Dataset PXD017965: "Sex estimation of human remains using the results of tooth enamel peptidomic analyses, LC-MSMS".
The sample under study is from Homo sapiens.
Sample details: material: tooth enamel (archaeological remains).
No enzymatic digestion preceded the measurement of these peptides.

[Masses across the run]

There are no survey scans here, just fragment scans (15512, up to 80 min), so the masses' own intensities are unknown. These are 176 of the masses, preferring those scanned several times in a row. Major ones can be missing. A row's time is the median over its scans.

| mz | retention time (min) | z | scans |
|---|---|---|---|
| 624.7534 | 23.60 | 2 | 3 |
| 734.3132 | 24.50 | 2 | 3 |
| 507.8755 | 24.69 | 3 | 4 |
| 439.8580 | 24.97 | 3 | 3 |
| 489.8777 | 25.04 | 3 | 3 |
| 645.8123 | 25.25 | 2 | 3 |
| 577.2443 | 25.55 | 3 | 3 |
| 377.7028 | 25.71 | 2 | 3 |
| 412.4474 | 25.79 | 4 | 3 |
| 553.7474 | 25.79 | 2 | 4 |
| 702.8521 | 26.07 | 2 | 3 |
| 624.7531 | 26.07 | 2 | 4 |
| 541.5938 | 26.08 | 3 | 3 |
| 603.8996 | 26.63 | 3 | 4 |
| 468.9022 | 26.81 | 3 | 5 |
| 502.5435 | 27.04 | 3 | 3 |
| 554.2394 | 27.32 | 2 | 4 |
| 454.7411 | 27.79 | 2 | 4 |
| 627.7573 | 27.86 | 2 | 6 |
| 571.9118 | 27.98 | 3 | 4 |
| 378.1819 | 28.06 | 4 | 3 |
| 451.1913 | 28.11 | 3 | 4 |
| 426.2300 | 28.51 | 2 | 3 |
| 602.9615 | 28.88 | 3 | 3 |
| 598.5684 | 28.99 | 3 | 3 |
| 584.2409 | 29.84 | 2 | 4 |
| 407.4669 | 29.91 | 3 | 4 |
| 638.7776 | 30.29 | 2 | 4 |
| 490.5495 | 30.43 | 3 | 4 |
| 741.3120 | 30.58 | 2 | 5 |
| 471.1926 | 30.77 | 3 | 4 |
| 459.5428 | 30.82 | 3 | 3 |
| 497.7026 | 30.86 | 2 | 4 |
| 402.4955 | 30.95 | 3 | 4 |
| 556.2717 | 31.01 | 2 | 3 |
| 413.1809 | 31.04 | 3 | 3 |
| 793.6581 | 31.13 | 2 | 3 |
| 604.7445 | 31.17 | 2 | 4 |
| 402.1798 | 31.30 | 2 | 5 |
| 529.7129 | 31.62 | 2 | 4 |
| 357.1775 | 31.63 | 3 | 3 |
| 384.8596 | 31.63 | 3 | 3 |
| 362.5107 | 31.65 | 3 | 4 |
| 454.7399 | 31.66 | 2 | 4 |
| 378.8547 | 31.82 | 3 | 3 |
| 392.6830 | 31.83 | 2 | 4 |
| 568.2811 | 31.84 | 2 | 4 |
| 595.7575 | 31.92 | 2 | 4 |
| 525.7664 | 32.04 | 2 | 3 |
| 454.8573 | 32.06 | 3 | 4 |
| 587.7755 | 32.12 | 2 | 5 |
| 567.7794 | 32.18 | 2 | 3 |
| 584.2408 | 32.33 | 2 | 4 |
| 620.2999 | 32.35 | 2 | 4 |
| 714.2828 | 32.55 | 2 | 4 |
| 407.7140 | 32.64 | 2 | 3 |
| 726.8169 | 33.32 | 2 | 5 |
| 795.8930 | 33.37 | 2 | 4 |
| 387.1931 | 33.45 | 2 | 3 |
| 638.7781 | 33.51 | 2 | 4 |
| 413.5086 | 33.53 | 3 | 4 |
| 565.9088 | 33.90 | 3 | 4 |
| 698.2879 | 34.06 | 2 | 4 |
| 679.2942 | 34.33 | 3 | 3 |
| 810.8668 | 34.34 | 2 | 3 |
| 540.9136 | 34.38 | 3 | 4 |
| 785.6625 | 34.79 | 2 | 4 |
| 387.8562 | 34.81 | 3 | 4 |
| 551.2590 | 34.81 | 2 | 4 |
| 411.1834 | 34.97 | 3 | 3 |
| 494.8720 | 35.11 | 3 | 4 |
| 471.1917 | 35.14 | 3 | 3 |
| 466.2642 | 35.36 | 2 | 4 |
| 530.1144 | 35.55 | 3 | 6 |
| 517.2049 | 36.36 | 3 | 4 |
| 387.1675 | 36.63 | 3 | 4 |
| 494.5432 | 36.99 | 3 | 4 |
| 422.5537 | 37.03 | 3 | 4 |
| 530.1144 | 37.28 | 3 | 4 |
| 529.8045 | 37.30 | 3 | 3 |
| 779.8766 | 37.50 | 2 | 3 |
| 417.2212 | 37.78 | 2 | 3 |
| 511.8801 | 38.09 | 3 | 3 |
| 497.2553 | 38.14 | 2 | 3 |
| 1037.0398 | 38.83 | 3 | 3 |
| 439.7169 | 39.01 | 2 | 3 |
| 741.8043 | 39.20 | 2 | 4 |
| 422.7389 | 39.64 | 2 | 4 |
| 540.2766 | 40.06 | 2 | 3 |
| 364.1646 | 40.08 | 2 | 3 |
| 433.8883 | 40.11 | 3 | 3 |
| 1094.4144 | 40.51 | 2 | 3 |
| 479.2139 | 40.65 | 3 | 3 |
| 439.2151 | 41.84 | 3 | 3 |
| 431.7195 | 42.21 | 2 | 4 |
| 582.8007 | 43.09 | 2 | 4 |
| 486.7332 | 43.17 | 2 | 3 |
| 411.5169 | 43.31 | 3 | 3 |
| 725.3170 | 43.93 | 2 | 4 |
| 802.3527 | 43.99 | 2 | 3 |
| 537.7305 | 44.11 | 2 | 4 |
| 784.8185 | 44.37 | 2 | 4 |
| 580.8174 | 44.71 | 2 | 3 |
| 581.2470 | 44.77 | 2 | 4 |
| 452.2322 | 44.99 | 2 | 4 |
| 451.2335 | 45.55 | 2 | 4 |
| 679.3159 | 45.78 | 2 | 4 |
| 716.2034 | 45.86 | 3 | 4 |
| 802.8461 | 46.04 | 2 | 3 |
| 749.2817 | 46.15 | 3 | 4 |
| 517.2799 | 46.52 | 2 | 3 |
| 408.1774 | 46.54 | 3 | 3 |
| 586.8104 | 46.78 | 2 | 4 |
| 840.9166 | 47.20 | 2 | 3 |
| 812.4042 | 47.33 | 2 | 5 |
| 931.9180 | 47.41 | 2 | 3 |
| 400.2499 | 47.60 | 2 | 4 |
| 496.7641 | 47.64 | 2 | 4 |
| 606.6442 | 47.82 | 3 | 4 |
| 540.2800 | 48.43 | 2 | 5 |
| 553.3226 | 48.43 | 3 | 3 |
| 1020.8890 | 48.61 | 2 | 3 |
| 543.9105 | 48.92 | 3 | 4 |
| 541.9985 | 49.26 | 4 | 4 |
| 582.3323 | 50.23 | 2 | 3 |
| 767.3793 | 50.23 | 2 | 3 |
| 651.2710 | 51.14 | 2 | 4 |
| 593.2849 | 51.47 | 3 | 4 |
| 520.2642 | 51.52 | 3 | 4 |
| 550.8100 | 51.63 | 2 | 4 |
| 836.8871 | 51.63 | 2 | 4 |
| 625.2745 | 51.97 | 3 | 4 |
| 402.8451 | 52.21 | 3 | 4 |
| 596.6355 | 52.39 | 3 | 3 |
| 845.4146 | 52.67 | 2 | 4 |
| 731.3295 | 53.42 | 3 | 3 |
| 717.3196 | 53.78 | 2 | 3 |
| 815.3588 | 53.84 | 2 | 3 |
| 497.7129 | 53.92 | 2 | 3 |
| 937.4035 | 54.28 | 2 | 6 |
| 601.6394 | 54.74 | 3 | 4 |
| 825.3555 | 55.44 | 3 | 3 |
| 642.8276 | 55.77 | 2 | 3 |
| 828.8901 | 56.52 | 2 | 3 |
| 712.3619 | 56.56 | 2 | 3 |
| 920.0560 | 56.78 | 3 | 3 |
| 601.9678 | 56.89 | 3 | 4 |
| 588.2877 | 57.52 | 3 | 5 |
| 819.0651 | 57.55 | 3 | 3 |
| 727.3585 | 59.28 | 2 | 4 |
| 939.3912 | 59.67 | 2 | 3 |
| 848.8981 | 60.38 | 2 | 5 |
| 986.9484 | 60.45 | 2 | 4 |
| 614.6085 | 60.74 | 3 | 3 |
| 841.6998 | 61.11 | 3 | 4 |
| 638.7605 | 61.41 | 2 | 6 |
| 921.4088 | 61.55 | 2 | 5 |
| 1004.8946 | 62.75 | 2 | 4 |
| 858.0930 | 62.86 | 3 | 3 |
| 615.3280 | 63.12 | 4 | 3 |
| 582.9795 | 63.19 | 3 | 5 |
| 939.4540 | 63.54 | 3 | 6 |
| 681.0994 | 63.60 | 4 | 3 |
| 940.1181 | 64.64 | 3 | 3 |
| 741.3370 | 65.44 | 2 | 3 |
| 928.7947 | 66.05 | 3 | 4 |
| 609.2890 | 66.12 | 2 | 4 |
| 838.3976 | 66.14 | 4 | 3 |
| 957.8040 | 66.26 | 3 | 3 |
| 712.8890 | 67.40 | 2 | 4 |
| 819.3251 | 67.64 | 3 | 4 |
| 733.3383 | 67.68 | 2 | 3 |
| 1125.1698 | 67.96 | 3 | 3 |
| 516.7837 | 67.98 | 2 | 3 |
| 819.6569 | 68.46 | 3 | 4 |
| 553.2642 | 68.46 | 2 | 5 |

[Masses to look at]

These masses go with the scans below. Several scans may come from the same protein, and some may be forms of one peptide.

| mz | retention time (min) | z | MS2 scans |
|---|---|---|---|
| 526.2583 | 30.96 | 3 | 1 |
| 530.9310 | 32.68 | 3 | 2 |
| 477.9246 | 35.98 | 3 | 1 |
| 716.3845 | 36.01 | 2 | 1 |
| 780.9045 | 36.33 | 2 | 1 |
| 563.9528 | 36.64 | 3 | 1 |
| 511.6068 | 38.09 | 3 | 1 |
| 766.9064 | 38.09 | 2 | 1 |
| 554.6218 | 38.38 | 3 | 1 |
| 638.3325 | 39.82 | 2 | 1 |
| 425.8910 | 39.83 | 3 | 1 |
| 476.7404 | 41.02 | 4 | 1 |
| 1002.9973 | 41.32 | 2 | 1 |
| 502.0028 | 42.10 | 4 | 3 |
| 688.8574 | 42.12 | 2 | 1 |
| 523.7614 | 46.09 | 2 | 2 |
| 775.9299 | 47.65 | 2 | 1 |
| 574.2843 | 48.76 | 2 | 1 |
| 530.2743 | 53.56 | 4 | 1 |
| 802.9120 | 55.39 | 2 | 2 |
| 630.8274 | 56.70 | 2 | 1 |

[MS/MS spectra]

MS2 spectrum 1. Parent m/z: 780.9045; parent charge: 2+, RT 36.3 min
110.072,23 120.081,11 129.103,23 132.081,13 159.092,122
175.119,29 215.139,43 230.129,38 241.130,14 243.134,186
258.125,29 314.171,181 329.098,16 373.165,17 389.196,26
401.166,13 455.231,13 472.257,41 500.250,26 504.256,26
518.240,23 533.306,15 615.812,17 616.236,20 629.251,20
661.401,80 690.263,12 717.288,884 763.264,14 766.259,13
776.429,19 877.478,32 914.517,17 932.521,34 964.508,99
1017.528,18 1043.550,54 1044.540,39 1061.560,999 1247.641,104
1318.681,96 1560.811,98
Interpretation: LEAWPSTDKTKRE
P(correct): 0.99
Source protein: Amelogenin, X isoform (AMELX, Q99217)
Fragment matches: y4 (533.31); y5 +K (661.40); y6 +D (776.43); y7 +T (877.48); y8 +S (964.51); y9 +P (1061.56); y10 +W (1247.64); y11 +A (1318.68); b2 +LE (243.13); b3 +A (314.17); b4 +W (500.25); y9-H2O (1043.55); y9-NH3 (1044.54); y10-NH3 2+ (615.81); a2 (215.14); a4 (472.26); precursor (1560.81); internal-AW-CO (230.13); internal-AW (258.13); internal-PSTD (401.17); imm(W) (159.09)

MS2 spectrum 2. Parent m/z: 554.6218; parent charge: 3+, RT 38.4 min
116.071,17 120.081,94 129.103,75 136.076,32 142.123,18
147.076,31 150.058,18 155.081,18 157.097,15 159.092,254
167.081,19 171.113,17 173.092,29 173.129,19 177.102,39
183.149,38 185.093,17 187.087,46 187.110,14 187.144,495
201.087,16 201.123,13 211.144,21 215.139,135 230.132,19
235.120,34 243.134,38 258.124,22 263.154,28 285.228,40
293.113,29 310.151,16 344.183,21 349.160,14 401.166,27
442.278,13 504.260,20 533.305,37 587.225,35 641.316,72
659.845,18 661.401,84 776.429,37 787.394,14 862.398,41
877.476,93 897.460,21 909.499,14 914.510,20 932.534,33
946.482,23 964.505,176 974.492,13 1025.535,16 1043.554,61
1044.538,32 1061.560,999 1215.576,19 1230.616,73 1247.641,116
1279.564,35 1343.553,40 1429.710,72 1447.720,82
Relative to scan 1, this peptide measures about 101.05 Da heavier. Recurring here: that scan's y4, y5, y6, y7, y8, y9 and y10. Shifted by that mass: scan 1's b2 to 344.18 (b3 here).
Interpretation: TLEAWPSTDKTKRE
P(correct): 0.99
Source protein: Amelogenin, X isoform (AMELX, Q99217)
Fragment matches: y4 (533.31); y5 +K (661.40); y6 +D (776.43); y7 +T (877.48); y8 +S (964.51); y9 +P (1061.56); y10 +W (1247.64); y11 2+ +A (659.85); y12 +E (1447.72); b2 +TL (215.14); b3 +E (344.18); y9-H2O (1043.55); y9-NH3 (1044.54); y12-H2O (1429.71); a2 (187.14); internal-PS-CO (157.10); internal-PS-H2O (167.08); internal-EA-CO (173.09); internal-PS (185.09); internal-EA (201.09); internal-LE (243.13); internal-AW (258.12); internal-PSTD (401.17); imm(W) (159.09)

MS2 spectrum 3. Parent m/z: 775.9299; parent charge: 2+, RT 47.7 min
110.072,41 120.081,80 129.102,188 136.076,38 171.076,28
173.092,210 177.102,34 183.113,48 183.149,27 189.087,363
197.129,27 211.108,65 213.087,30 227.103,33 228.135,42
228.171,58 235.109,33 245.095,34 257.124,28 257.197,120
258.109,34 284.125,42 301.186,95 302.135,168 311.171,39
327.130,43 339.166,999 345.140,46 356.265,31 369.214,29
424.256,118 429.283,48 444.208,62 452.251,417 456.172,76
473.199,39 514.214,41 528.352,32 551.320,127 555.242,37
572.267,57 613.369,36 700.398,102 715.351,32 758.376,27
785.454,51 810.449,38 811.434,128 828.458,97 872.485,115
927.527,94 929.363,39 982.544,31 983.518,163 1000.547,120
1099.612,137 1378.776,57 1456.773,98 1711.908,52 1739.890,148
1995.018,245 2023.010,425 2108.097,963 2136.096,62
Interpretation: (-17.03)-QVQLVQSGAEVKKPG
P(correct): 0.99
Source protein: Immunoglobulin heavy variable 1-24 (IGHV1-24, A0A0C4DH33) (or a close relative)
Fragment matches: y2 +PG (173.09); y3 +K (301.19); y4 +K (429.28); y5 +V (528.35); y8 +GAE (785.45); y9 +S (872.49); y10 +Q (1000.55); y11 +V (1099.61); b2 +(-17.03)-QV (211.11); b3 +Q (339.17); b4 +L (452.25); b5 +V (551.32); b13 (1378.78); y10-NH3 (983.52); a2 (183.11); a3 (311.17); a4 (424.26); internal-GAE (258.11); internal-SGAE (345.14); internal-VKK (356.27)

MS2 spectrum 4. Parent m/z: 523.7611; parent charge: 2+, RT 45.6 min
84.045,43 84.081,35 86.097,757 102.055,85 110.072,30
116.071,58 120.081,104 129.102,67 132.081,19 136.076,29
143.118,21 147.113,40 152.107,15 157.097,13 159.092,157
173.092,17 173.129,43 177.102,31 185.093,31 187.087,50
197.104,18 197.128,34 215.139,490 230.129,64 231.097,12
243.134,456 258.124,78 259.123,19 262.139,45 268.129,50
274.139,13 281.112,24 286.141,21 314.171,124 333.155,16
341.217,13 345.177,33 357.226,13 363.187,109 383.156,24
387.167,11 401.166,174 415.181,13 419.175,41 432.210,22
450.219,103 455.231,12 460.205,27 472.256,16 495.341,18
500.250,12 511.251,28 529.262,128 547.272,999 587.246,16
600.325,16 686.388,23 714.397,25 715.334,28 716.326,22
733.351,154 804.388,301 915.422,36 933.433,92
Against scan 1, the neutral mass is about 514.29 Da lighter. The peaks in common include that scan's b2, b3 and b4. Moved by the same mass: scan 1's y5 to 147.11 (y1 here), y6 to 262.14 (y2 here), y7 to 363.19 (y3 here), y8 to 450.22 (y4 here), y9 to 547.27 (y5 here).
Interpretation: LEAWPSTDK
P(correct): 0.99
Source protein: Amelogenin, X isoform (AMELX, Q99217)
Fragment matches: y1 +K (147.11); y2 +D (262.14); y3 +T (363.19); y4 +S (450.22); y5 +P (547.27); y5 2+ (274.14); y6 +W (733.35); y7 +A (804.39); y8 +E (933.43); b2 +LE (243.13); b3 +A (314.17); b4 +W (500.25); y1-H2O (129.10); y3-H2O (345.18); y4-H2O (432.21); y5-H2O (529.26); y6-H2O (715.33); y6-NH3 (716.33); y8-H2O (915.42); a2 (215.14); a4 (472.26); internal-PS-CO (157.10); internal-PS (185.09); internal-AW-CO (230.13); internal-AW (258.12); internal-PST-H2O (268.13); internal-PST (286.14); internal-EAW (387.17); internal-PSTD (401.17); imm(E-H2O) (84.05); imm(K-NH3) (84.08); imm(L/I) (86.10); imm(E) (102.06); imm(W) (159.09)

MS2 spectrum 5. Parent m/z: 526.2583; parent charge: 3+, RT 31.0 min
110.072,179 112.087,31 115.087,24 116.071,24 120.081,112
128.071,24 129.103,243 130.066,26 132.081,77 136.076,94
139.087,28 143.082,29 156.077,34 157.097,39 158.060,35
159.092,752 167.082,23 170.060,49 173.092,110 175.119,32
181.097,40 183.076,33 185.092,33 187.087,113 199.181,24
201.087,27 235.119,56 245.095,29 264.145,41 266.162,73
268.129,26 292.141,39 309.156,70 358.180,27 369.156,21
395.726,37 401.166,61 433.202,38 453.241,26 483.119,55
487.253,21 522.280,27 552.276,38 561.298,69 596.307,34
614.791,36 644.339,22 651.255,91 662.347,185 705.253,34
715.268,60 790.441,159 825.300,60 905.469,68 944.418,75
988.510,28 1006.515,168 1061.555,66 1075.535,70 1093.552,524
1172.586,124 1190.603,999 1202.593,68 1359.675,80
Interpretation: EAWPSTDKTKREE
P(correct): 0.99
Source protein: Amelogenin, X isoform (AMELX, Q99217)
Fragment matches: y3 +REE (433.20); y4 +K (561.30); y5 +T (662.35); y6 +K (790.44); y6 2+ (395.73); y7 +D (905.47); y7 2+ (453.24); y8 +T (1006.52); y9 +S (1093.55); y10 +P (1190.60); b2 +EA (201.09); y5-H2O (644.34); y8-H2O (988.51); y9-H2O (1075.54); y10-H2O (1172.59); b2-H2O (183.08); b3-H2O (369.16); a2 (173.09); internal-PS-CO (157.10); internal-PS-H2O (167.08); internal-PS (185.09); internal-PSTD (401.17); imm(R-NH3) (112.09); imm(W) (159.09)

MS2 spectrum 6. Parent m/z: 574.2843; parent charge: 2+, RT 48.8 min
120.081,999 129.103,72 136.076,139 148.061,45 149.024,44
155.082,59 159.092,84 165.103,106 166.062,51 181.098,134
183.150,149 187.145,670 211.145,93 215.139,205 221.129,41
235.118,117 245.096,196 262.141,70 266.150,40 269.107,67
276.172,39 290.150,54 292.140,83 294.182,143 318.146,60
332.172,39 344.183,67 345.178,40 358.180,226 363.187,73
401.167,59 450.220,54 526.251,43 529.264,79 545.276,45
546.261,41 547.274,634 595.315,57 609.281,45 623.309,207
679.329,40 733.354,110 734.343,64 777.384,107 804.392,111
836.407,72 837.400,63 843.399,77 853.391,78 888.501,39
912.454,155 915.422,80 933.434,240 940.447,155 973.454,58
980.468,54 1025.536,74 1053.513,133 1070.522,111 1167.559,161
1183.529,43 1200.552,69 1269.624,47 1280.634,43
Relative to scan 4, the neutral mass is about 101.05 Da heavier. The peaks in common include scan 4's y2, y3, y4, y5, y6, y7 and y8. Moved by the same mass: scan 4's b2 to 344.18 (b3 here).
Interpretation: TLEAWPSTDK
P(correct): 0.99
Source protein: Amelogenin, X isoform (AMELX, Q99217)
Fragment matches: y2 +DK (262.14); y3 +T (363.19); y4 +S (450.22); y5 +P (547.27); y6 +W (733.35); y7 +A (804.39); y8 +E (933.43); b2 +TL (215.14); b3 +E (344.18); y1-H2O (129.10); y3-H2O (345.18); y5-H2O (529.26); y8-H2O (915.42); a2 (187.15); internal-PSTD (401.17); imm(W) (159.09)

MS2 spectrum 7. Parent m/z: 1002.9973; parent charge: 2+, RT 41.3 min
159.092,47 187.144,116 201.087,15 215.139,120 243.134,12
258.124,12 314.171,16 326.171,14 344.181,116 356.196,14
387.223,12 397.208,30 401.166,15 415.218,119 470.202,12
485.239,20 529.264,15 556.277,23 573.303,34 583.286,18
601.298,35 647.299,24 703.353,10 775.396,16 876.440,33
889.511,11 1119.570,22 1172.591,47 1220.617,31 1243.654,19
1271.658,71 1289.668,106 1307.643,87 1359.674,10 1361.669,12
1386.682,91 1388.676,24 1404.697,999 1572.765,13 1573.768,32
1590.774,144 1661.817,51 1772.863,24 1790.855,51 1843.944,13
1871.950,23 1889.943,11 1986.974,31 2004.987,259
Relative to scan 2, the neutral mass is about 343.14 Da heavier. The peaks in common include that scan's b2 and b3. Shifted by that mass: scan 2's y4 to 876.44 (y7 here), y6 to 1119.57 (y9 here), y7 to 1220.62 (y10 here), y8 to 1307.64 (y11 here), y9 to 1404.70 (y12 here).
Interpretation: TLEAWPSTDKTKREEVD
P(correct): 0.99
Source protein: Amelogenin, X isoform (AMELX, Q99217)
Fragment matches: y5 (647.30); y6 +K (775.40); y7 +T (876.44); y9 +DK (1119.57); y10 +T (1220.62); y11 +S (1307.64); y12 +P (1404.70); y13 +W (1590.77); y14 +A (1661.82); y15 +E (1790.86); b2 +TL (215.14); b3 +E (344.18); b4 +A (415.22); b5 +W (601.30); b16 (1871.95); y12-H2O (1386.68); y13-H2O (1572.77); b3-H2O (326.17); b4-H2O (397.21); b5-H2O (583.29); b10-H2O 2+ (556.28); a2 (187.14); a4 (387.22); a5 (573.30); a16 (1843.94); precursor (2004.99); internal-EA (201.09); internal-LE (243.13); internal-AW (258.12); internal-LEA (314.17); internal-PSTD (401.17); internal-PSTDK (529.26); imm(W) (159.09)

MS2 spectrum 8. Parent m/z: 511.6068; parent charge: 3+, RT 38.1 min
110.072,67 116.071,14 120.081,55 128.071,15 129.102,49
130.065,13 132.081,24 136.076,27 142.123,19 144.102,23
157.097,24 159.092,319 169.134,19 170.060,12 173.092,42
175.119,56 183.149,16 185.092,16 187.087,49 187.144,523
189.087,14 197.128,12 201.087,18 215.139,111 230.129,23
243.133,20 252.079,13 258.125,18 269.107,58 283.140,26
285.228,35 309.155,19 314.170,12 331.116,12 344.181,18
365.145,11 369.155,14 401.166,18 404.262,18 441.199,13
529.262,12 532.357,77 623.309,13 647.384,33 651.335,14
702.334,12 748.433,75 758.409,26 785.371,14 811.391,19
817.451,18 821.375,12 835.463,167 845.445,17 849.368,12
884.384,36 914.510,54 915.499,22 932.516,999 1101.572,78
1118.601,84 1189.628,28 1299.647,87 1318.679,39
Against scan 2, this peptide measures about 129.05 Da lighter. The peaks in common include scan 2's b2 and b3. Shifted by that mass: scan 2's y4 to 404.26 (y3 here), y5 to 532.36 (y4 here), y6 to 647.38 (y5 here), y7 to 748.43 (y6 here), y8 to 835.46 (y7 here).
Interpretation: TLEAWPSTDKTKR
P(correct): 0.99
Source protein: Amelogenin, X isoform (AMELX, Q99217)
Fragment matches: y1 +R (175.12); y3 +TK (404.26); y4 +K (532.36); y5 +D (647.38); y6 +T (748.43); y7 +S (835.46); y8 +P (932.52); y9 +W (1118.60); y10 +A (1189.63); y11 +E (1318.68); b2 +TL (215.14); b3 +E (344.18); y7-H2O (817.45); y8-H2O (914.51); y9-NH3 (1101.57); y11-NH3 2+ (651.34); b2-H2O (197.13); a2 (187.14); internal-PS-CO (157.10); internal-EA-CO (173.09); internal-PS (185.09); internal-ST (189.09); internal-EA (201.09); internal-AW-CO (230.13); internal-LE (243.13); internal-AW (258.13); internal-LEA (314.17); internal-PSTD (401.17); internal-PSTDK (529.26); imm(W) (159.09)

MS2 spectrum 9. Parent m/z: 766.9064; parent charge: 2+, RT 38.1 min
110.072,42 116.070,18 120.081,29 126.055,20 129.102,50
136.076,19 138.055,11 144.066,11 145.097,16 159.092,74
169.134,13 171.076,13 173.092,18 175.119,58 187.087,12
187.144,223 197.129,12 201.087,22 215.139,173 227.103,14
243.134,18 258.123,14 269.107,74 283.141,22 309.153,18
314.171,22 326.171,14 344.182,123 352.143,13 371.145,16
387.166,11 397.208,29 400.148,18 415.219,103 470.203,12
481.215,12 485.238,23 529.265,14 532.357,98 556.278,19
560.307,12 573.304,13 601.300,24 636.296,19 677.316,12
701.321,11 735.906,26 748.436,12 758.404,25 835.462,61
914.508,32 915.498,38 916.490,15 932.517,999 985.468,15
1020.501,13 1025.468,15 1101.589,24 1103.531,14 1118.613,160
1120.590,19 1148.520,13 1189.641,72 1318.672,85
Same neutral mass as scan 8, at another charge and at about the same time. Shared peaks include scan 8's b3, y1, y4, y6, y7, y8, y10 and y11.
Interpretation: TLEAWPSTDKTKR
P(correct): 0.99
Source protein: Amelogenin, X isoform (AMELX, Q99217)
Fragment matches: y1 +R (175.12); y4 +KTK (532.36); y6 +TD (748.44); y7 +S (835.46); y8 +P (932.52); y10 +AW (1189.64); y11 +E (1318.67); b2 +TL (215.14); b3 +E (344.18); b4 +A (415.22); b5 +W (601.30); y8-H2O (914.51); y8-NH3 (915.50); b2-H2O (197.13); b3-H2O (326.17); b4-H2O (397.21); b10-H2O 2+ (556.28); a2 (187.14); a5 (573.30); internal-EA-CO (173.09); internal-EA (201.09); internal-LE (243.13); internal-AW (258.12); internal-LEA (314.17); internal-EAW (387.17); internal-PSTDK (529.27); imm(W) (159.09)

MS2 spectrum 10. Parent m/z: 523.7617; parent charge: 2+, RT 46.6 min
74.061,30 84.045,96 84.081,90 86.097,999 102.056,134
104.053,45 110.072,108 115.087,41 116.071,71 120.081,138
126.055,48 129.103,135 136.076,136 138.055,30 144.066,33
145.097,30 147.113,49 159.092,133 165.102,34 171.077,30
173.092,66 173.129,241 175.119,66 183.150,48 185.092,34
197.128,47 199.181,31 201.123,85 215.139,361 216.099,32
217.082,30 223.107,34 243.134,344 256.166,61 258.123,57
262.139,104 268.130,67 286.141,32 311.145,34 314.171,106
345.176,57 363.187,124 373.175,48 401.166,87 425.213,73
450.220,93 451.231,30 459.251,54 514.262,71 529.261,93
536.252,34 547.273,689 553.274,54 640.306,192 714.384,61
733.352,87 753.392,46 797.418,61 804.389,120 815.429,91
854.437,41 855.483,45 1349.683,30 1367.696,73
The same precursor as scan 4. Shared peaks include that scan's b3, y1, y2, y3, y4, y5, y6 and y7.
Interpretation: LEAWPSTDK
P(correct): 0.99
Source protein: Amelogenin, X isoform (AMELX, Q99217)
Fragment matches: y1 +K (147.11); y2 +D (262.14); y3 +T (363.19); y4 +S (450.22); y5 +P (547.27); y6 +W (733.35); y7 +A (804.39); b2 +LE (243.13); b3 +A (314.17); y1-H2O (129.10); y3-H2O (345.18); y5-H2O (529.26); a2 (215.14); internal-PS (185.09); internal-TD (217.08); internal-AW (258.12); internal-PST-H2O (268.13); internal-PST (286.14); internal-PSTD (401.17); imm(T) (74.06); imm(E-H2O) (84.05); imm(K-NH3) (84.08); imm(L/I) (86.10); imm(E) (102.06); imm(W) (159.09)

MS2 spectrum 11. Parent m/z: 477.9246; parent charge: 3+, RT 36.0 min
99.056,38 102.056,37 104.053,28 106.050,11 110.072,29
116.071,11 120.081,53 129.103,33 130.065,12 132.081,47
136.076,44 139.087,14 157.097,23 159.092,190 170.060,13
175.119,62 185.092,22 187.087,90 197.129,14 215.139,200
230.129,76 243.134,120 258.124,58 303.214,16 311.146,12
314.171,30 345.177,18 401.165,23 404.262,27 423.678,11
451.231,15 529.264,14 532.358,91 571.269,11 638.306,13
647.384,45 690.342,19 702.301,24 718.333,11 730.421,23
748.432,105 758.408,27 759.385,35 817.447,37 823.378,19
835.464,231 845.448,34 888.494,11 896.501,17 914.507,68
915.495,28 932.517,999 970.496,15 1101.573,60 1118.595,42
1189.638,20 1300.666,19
Relative to scan 9, the neutral mass is about 101.05 Da lighter. Shared peaks include scan 9's y1, y4, y6, y7, y8 and y10. Shifted by that mass: scan 9's b3 to 243.13 (b2 here), b4 to 314.17 (b3 here).
Interpretation: LEAWPSTDKTKR
P(correct): 0.99
Source protein: Amelogenin, X isoform (AMELX, Q99217)
Fragment matches: y1 +R (175.12); y2 +K (303.21); y3 +T (404.26); y4 +K (532.36); y5 +D (647.38); y6 +T (748.43); y7 +S (835.46); y8 +P (932.52); y9 +W (1118.60); y10 +A (1189.64); b2 +LE (243.13); b3 +A (314.17); y6-H2O (730.42); y7-H2O (817.45); y8-H2O (914.51); y8-NH3 (915.50); y9-NH3 (1101.57); y11-H2O (1300.67); a2 (215.14); internal-PS-CO (157.10); internal-PS (185.09); internal-AW-CO (230.13); internal-AW (258.12); internal-TDK (345.18); internal-PSTD (401.17); internal-PSTDK (529.26); imm(E) (102.06); imm(W) (159.09)

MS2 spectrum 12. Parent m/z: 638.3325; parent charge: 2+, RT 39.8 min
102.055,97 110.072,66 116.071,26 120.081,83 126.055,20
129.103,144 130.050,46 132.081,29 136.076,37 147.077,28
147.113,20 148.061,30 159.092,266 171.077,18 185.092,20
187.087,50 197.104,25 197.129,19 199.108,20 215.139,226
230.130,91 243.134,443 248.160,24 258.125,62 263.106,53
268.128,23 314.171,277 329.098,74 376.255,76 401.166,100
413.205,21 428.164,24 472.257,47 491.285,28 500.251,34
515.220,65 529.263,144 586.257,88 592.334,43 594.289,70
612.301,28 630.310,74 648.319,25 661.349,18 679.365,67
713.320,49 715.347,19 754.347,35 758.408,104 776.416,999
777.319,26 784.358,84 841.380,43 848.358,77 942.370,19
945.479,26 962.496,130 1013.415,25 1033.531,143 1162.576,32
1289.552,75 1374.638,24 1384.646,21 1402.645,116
Against scan 11, this peptide measures about 156.10 Da lighter. Shared peaks include that scan's b2 and b3. Moved by the same mass: scan 11's y2 to 147.11 (y1 here), y3 to 248.16 (y2 here), y4 to 376.26 (y3 here), y5 to 491.29 (y4 here), y6 to 592.33 (y5 here).
Interpretation: LEAWPSTDKTK
P(correct): 0.99
Source protein: Amelogenin, X isoform (AMELX, Q99217)
Fragment matches: y1 +K (147.11); y2 +T (248.16); y3 +K (376.26); y4 +D (491.29); y5 +T (592.33); y6 +S (679.37); y7 +P (776.42); y8 +W (962.50); y9 +A (1033.53); y10 +E (1162.58); b2 +LE (243.13); b3 +A (314.17); b4 +W (500.25); y1-H2O (129.10); y6-H2O (661.35); y7-H2O (758.41); a2 (215.14); a4 (472.26); internal-PS (185.09); internal-AW-CO (230.13); internal-AW (258.13); internal-PSTD (401.17); internal-PSTDK (529.26); internal-PSTDKT (630.31); imm(E) (102.06); imm(W) (159.09)

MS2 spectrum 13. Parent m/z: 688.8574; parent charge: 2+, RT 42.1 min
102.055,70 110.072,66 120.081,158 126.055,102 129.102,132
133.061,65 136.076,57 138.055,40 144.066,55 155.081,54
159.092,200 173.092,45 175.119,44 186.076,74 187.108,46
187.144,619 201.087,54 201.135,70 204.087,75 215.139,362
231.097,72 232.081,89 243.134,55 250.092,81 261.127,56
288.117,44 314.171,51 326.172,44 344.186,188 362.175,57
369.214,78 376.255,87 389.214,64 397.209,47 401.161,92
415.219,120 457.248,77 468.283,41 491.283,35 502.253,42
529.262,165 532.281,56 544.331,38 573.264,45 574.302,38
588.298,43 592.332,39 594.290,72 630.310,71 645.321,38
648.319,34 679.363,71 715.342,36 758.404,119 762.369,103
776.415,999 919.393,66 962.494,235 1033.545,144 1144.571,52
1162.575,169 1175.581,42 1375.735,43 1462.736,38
Against scan 12, this peptide measures about 101.05 Da heavier. Recurring here: scan 12's y3, y4, y5, y6, y7, y8 and y10. Moved by the same mass: that scan's b2 to 344.19 (b3 here), b3 to 415.22 (b4 here).
Interpretation: TLEAWPSTDKTK
P(correct): 0.99
Source protein: Amelogenin, X isoform (AMELX, Q99217)
Fragment matches: y3 +KTK (376.26); y4 +D (491.28); y5 +T (592.33); y6 +S (679.36); y7 +P (776.42); y8 +W (962.49); y10 +EA (1162.58); b2 +TL (215.14); b3 +E (344.19); b4 +A (415.22); y1-H2O (129.10); y7-H2O (758.40); y10-H2O (1144.57); b3-H2O (326.17); b4-H2O (397.21); a2 (187.14); internal-EA-CO (173.09); internal-EA (201.09); internal-LE (243.13); internal-LEA (314.17); internal-PSTDK (529.26); internal-PSTDKT (630.31); imm(E) (102.06); imm(W) (159.09)

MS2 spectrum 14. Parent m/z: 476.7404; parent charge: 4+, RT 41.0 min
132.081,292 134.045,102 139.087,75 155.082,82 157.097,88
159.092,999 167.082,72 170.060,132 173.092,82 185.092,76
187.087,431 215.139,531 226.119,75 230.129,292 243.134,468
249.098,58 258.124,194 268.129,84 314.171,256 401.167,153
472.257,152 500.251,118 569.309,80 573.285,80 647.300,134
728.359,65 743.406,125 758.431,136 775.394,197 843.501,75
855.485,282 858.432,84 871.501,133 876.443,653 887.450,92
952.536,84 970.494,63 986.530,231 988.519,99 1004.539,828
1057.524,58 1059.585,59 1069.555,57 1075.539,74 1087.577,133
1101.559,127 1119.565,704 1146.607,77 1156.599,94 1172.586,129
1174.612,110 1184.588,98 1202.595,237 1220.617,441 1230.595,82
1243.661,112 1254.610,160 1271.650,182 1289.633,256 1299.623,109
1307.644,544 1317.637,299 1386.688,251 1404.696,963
Against scan 7, the neutral mass is about 101.05 Da lighter. Shared peaks include that scan's y5, y6, y7, y9, y10, y11 and y12. Shifted by that mass: that scan's b3 to 243.13 (b2 here), b4 to 314.17 (b3 here), b5 to 500.25 (b4 here).
Interpretation: LEAWPSTDKTKREEVD
P(correct): 0.99
Source protein: Amelogenin, X isoform (AMELX, Q99217)
Fragment matches: y1 +D (134.05); y5 (647.30); y6 +K (775.39); y7 +T (876.44); y8 +K (1004.54); y9 +D (1119.57); y10 +T (1220.62); y11 +S (1307.64); y12 +P (1404.70); b2 +LE (243.13); b3 +A (314.17); b4 +W (500.25); y7-H2O (858.43); y8-H2O (986.53); y9-H2O (1101.56); y10-H2O (1202.60); y11-H2O (1289.63); y12-H2O (1386.69); a2 (215.14); a4 (472.26); internal-PS-CO (157.10); internal-PS-H2O (167.08); internal-PS (185.09); internal-AW-CO (230.13); internal-AW (258.12); internal-PSTD (401.17); imm(W) (159.09)

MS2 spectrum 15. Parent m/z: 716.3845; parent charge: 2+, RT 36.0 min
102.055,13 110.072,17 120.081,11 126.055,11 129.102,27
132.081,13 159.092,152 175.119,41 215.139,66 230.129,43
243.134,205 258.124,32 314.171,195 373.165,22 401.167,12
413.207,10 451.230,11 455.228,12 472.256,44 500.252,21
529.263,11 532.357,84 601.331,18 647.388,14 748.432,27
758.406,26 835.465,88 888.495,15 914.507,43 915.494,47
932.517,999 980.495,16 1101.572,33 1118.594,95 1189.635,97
Same neutral mass as scan 11, in a different charge state and at about the same time. The peaks in common include scan 11's y1, y4, y5, y6, y7, y8, y9 and y10.
Interpretation: LEAWPSTDKTKR
P(correct): 0.99
Source protein: Amelogenin, X isoform (AMELX, Q99217)
Fragment matches: y1 +R (175.12); y4 +KTK (532.36); y5 +D (647.39); y6 +T (748.43); y7 +S (835.47); y8 +P (932.52); y9 +W (1118.59); y10 +A (1189.64); b2 +LE (243.13); b3 +A (314.17); b4 +W (500.25); y8-H2O (914.51); y8-NH3 (915.49); y9-NH3 (1101.57); a2 (215.14); a4 (472.26); internal-AW-CO (230.13); internal-AW (258.12); internal-PSTD (401.17); internal-PSTDK (529.26); imm(E) (102.06); imm(W) (159.09)

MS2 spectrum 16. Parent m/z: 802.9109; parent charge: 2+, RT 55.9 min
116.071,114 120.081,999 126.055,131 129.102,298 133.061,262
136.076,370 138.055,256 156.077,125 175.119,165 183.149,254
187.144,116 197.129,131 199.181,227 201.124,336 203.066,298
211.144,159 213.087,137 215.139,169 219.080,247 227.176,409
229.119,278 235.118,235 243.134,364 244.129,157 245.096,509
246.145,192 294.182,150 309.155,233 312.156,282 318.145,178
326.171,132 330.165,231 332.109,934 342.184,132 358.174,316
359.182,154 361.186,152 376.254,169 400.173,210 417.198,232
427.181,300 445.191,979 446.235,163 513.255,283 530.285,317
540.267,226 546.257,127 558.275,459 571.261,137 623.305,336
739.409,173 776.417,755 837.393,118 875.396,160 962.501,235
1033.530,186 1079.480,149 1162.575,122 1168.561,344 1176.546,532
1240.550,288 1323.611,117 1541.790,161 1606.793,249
Compared with scan 13, this peptide measures about 228.11 Da heavier. Shared peaks include that scan's y3, y7, y8 and y10.
Interpretation: DLTLEAWPSTDKTK
P(correct): 0.90
Source protein: Amelogenin, X isoform (AMELX, Q99217)
Fragment matches: y3 +KTK (376.25); y7 (776.42); y8 +W (962.50); y9 +A (1033.53); y10 +E (1162.58); b2 +DL (229.12); b3 +T (330.17); y1-H2O (129.10); b3-H2O (312.16); a2 (201.12)

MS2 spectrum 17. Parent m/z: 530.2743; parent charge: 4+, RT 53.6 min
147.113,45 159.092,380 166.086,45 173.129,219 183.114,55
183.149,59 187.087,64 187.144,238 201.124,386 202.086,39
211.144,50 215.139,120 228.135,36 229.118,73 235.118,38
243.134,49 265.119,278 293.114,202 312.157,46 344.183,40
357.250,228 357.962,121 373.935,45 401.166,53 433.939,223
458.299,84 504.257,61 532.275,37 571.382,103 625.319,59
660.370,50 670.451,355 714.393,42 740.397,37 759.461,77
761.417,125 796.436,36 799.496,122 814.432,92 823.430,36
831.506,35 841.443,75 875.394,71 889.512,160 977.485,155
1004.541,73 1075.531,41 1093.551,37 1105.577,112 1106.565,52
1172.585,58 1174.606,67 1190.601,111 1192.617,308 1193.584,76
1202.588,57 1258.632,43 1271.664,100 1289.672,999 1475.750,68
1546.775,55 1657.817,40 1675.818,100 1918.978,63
Against scan 16, this peptide measures about 513.26 Da heavier. Shared peaks include that scan's b2. Moved by the same mass: scan 16's y3 to 889.51 (y7 here), y7 to 1289.67 (y11 here), y8 to 1475.75 (y12 here), y9 to 1546.78 (y13 here), y10 to 1675.82 (y14 here).
Interpretation: DLTLEAWPSTDKTKREEV
P(correct): 0.99
Source protein: Amelogenin, X isoform (AMELX, Q99217)
Fragment matches: y4 (532.28); y5 +K (660.37); y6 +T (761.42); y7 +K (889.51); y8 +D (1004.54); y9 +T (1105.58); y10 +S (1192.62); y11 +P (1289.67); y12 +W (1475.75); y13 +A (1546.78); y14 +E (1675.82); b2 +DL (229.12); y10-H2O (1174.61); y11-H2O (1271.66); y14-H2O (1657.82); b3-H2O (312.16); b6-H2O (625.32); a2 (201.12); internal-LT-CO (187.14); internal-LT (215.14); internal-LE (243.13); internal-TLE (344.18); internal-PSTD (401.17); imm(W) (159.09)

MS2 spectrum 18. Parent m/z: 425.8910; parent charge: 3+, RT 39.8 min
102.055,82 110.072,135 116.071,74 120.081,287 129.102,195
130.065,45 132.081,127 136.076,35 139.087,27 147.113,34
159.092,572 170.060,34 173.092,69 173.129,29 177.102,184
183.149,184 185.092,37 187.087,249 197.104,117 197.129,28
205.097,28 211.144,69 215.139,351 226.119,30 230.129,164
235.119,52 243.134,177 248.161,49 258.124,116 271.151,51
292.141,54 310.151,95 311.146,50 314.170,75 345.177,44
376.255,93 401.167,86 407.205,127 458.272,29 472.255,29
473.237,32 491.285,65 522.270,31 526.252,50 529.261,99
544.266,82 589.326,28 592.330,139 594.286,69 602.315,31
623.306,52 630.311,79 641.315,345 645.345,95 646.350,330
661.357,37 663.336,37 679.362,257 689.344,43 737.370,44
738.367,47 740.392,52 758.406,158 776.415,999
The same neutral mass as scan 12, in a different charge state and at about the same time. Shared peaks include that scan's b3, y1, y2, y3, y4, y5, y6 and y7.
Interpretation: LEAWPSTDKTK
P(correct): 0.99
Source protein: Amelogenin, X isoform (AMELX, Q99217)
Fragment matches: y1 +K (147.11); y2 +T (248.16); y3 +K (376.26); y4 +D (491.29); y5 +T (592.33); y6 +S (679.36); y7 +P (776.42); b2 +LE (243.13); b3 +A (314.17); y1-H2O (129.10); y2-NH3 2+ (116.07); y6-H2O (661.36); y7-H2O (758.41); y8-NH3 2+ (473.24); a2 (215.14); internal-PS (185.09); internal-AW-CO (230.13); internal-AW (258.12); internal-TDK (345.18); internal-PSTD (401.17); internal-PSTDK (529.26); internal-PSTDKT (630.31); imm(E) (102.06); imm(W) (159.09)

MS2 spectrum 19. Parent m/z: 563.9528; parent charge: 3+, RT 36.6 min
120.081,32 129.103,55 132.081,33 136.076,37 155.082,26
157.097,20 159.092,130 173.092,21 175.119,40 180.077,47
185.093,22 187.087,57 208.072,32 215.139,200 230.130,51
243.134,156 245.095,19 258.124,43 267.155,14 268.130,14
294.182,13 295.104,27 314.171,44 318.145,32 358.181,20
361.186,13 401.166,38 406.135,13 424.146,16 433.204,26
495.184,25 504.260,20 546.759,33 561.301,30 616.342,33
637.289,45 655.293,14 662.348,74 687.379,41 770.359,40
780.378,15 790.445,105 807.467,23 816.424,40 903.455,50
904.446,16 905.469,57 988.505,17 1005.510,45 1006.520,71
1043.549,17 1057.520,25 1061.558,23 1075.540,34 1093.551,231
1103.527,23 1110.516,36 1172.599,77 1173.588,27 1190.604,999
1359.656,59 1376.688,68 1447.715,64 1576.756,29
Relative to scan 5, this peptide measures about 113.08 Da heavier. The peaks in common include scan 5's y3, y4, y5, y6, y7, y8, y9 and y10. Shifted by that mass: that scan's b2 to 314.17 (b3 here).
Interpretation: LEAWPSTDKTKREE
P(correct): 0.99
Source protein: Amelogenin, X isoform (AMELX, Q99217)
Fragment matches: y3 +REE (433.20); y4 +K (561.30); y5 +T (662.35); y6 +K (790.45); y7 +D (905.47); y8 +T (1006.52); y9 +S (1093.55); y10 +P (1190.60); y11 +W (1376.69); y12 +A (1447.72); y13 +E (1576.76); b2 +LE (243.13); b3 +A (314.17); y8-H2O (988.51); y9-H2O (1075.54); y10-H2O (1172.60); y10-NH3 (1173.59); y11-NH3 (1359.66); y13-NH3 2+ (780.38); a2 (215.14); internal-PS-CO (157.10); internal-PS (185.09); internal-AW-CO (230.13); internal-AW (258.12); internal-PSTD (401.17); imm(W) (159.09)

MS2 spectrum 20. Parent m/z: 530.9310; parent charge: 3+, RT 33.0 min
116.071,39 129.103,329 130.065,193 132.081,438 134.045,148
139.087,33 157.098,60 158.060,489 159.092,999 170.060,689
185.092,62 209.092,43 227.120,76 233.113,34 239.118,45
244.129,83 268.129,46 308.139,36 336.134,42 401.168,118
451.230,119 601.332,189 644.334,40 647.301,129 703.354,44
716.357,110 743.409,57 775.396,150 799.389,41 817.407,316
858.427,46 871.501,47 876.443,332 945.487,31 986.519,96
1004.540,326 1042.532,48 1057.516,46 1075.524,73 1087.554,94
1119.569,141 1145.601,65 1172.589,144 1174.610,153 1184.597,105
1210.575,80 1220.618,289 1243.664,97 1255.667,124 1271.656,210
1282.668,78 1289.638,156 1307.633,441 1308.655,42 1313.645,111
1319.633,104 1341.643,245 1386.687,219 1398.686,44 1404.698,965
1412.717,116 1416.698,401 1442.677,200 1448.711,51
Against scan 14, this peptide measures about 313.16 Da lighter. Shared peaks include scan 14's y1, y5, y6, y7, y8, y9, y10 and y12.
Interpretation: WPSTDKTKREEVD
P(correct): 0.99
Source protein: Amelogenin, X isoform (AMELX, Q99217)
Fragment matches: y1 +D (134.05); y2 +V (233.11); y5 +REE (647.30); y6 +K (775.40); y7 +T (876.44); y8 +K (1004.54); y9 +D (1119.57); y10 +T (1220.62); y12 +PS (1404.70); y7-H2O (858.43); y11-H2O (1289.64); y12-H2O (1386.69); b11-NH3 (1341.64); internal-PS-CO (157.10); internal-PS (185.09); internal-DK (244.13); internal-PSTD (401.17); imm(W) (159.09)

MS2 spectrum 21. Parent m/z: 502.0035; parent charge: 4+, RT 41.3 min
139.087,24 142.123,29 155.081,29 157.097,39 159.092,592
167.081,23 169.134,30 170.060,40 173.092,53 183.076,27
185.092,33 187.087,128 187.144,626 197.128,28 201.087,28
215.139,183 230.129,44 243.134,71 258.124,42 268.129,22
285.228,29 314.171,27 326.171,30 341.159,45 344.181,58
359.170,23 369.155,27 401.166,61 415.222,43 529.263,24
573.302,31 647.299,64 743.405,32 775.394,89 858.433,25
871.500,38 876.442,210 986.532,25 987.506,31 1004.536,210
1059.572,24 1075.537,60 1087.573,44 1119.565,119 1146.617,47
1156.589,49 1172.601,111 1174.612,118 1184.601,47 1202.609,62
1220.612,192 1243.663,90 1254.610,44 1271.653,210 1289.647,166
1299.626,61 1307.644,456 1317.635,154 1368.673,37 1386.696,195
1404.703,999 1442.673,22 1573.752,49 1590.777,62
Same neutral mass as scan 7, in a different charge state and at about the same time. Recurring here: that scan's y5, y6, y7, y9, y10, y11, y12 and y13.
Interpretation: TLEAWPSTDKTKREEVD
P(correct): 0.99
Source protein: Amelogenin, X isoform (AMELX, Q99217)
Fragment matches: y5 (647.30); y6 +K (775.39); y7 +T (876.44); y8 +K (1004.54); y9 +D (1119.57); y10 +T (1220.61); y11 +S (1307.64); y12 +P (1404.70); y13 +W (1590.78); b2 +TL (215.14); b3 +E (344.18); b4 +A (415.22); y7-H2O (858.43); y8-H2O (986.53); y8-NH3 (987.51); y10-H2O (1202.61); y12-H2O (1386.70); y13-NH3 (1573.75); b2-H2O (197.13); b3-H2O (326.17); a2 (187.14); internal-PS-CO (157.10); internal-PS-H2O (167.08); internal-EA-CO (173.09); internal-EA-H2O (183.08); internal-PS (185.09); internal-EA (201.09); internal-AW-CO (230.13); internal-LE (243.13); internal-AW (258.12); internal-LEA (314.17); internal-PSTD (401.17); internal-PSTDK (529.26); imm(W) (159.09)

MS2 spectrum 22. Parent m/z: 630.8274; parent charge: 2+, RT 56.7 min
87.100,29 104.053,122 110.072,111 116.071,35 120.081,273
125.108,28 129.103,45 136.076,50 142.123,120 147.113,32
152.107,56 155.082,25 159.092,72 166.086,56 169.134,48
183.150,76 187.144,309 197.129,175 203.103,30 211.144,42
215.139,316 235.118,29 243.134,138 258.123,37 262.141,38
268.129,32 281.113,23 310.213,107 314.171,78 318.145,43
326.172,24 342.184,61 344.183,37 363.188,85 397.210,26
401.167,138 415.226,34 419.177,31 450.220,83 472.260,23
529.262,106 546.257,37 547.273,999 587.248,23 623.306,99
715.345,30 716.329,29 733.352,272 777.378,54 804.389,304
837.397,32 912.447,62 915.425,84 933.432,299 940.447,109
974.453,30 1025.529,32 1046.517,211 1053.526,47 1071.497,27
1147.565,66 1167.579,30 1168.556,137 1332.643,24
Relative to scan 6, this peptide measures about 113.09 Da heavier. The peaks in common include scan 6's y2, y3, y4, y5, y6, y7 and y8.
Interpretation: LTLEAWPSTDK
P(correct): 0.99
Source protein: Amelogenin, X isoform (AMELX, Q99217)
Fragment matches: y1 +K (147.11); y2 +D (262.14); y3 +T (363.19); y4 +S (450.22); y5 +P (547.27); y6 +W (733.35); y7 +A (804.39); y8 +E (933.43); y9 +L (1046.52); y10 +T (1147.57); b2 +LT (215.14); y1-H2O (129.10); y5-H2O (529.26); y6-H2O (715.35); y6-NH3 (716.33); y8-H2O (915.43); b2-H2O (197.13); b3-H2O (310.21); a2 (187.14); internal-LE (243.13); internal-AW (258.12); internal-LEA (314.17); internal-TLE-H2O (326.17); internal-TLE (344.18); internal-PSTD (401.17); imm(W) (159.09)

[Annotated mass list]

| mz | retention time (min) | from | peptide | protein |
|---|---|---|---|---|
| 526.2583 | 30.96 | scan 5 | EAWPSTDKTKREE | AMELX |
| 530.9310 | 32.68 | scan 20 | WPSTDKTKREEVD | AMELX |
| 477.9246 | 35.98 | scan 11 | LEAWPSTDKTKR | AMELX |
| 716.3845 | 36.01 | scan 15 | LEAWPSTDKTKR | AMELX |
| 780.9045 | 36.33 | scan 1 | LEAWPSTDKTKRE | AMELX |
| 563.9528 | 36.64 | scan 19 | LEAWPSTDKTKREE | AMELX |
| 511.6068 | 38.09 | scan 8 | TLEAWPSTDKTKR | AMELX |
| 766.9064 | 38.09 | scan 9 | TLEAWPSTDKTKR | AMELX |
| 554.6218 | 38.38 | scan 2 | TLEAWPSTDKTKRE | AMELX |
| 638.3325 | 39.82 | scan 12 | LEAWPSTDKTK | AMELX |
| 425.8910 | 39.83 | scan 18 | LEAWPSTDKTK | AMELX |
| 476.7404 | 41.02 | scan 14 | LEAWPSTDKTKREEVD | AMELX |
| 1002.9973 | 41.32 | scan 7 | TLEAWPSTDKTKREEVD | AMELX |
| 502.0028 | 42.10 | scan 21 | TLEAWPSTDKTKREEVD | AMELX |
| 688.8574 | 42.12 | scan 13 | TLEAWPSTDKTK | AMELX |
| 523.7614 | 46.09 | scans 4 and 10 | LEAWPSTDK | AMELX |
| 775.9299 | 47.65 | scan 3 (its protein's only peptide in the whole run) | (-17.03)-QVQLVQSGAEVKKPG | IGHV1-24 (or a close relative) (rests on one peptide) |
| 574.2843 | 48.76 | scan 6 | TLEAWPSTDK | AMELX |
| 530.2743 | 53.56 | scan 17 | DLTLEAWPSTDKTKREEV | AMELX |
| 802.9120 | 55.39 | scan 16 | DLTLEAWPSTDKTK | AMELX |
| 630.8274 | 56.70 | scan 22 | LTLEAWPSTDK | AMELX |

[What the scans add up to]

- Scans 1, 2, 4, 5, 6, 7, 8, 9, 10, 11, 12, 13, 14, 15, 16, 17, 18, 19, 20, 21 and 22: 16 peptides of Amelogenin, X isoform (AMELX, Q99217). These scans cover residues 173-191 of its 191 residues.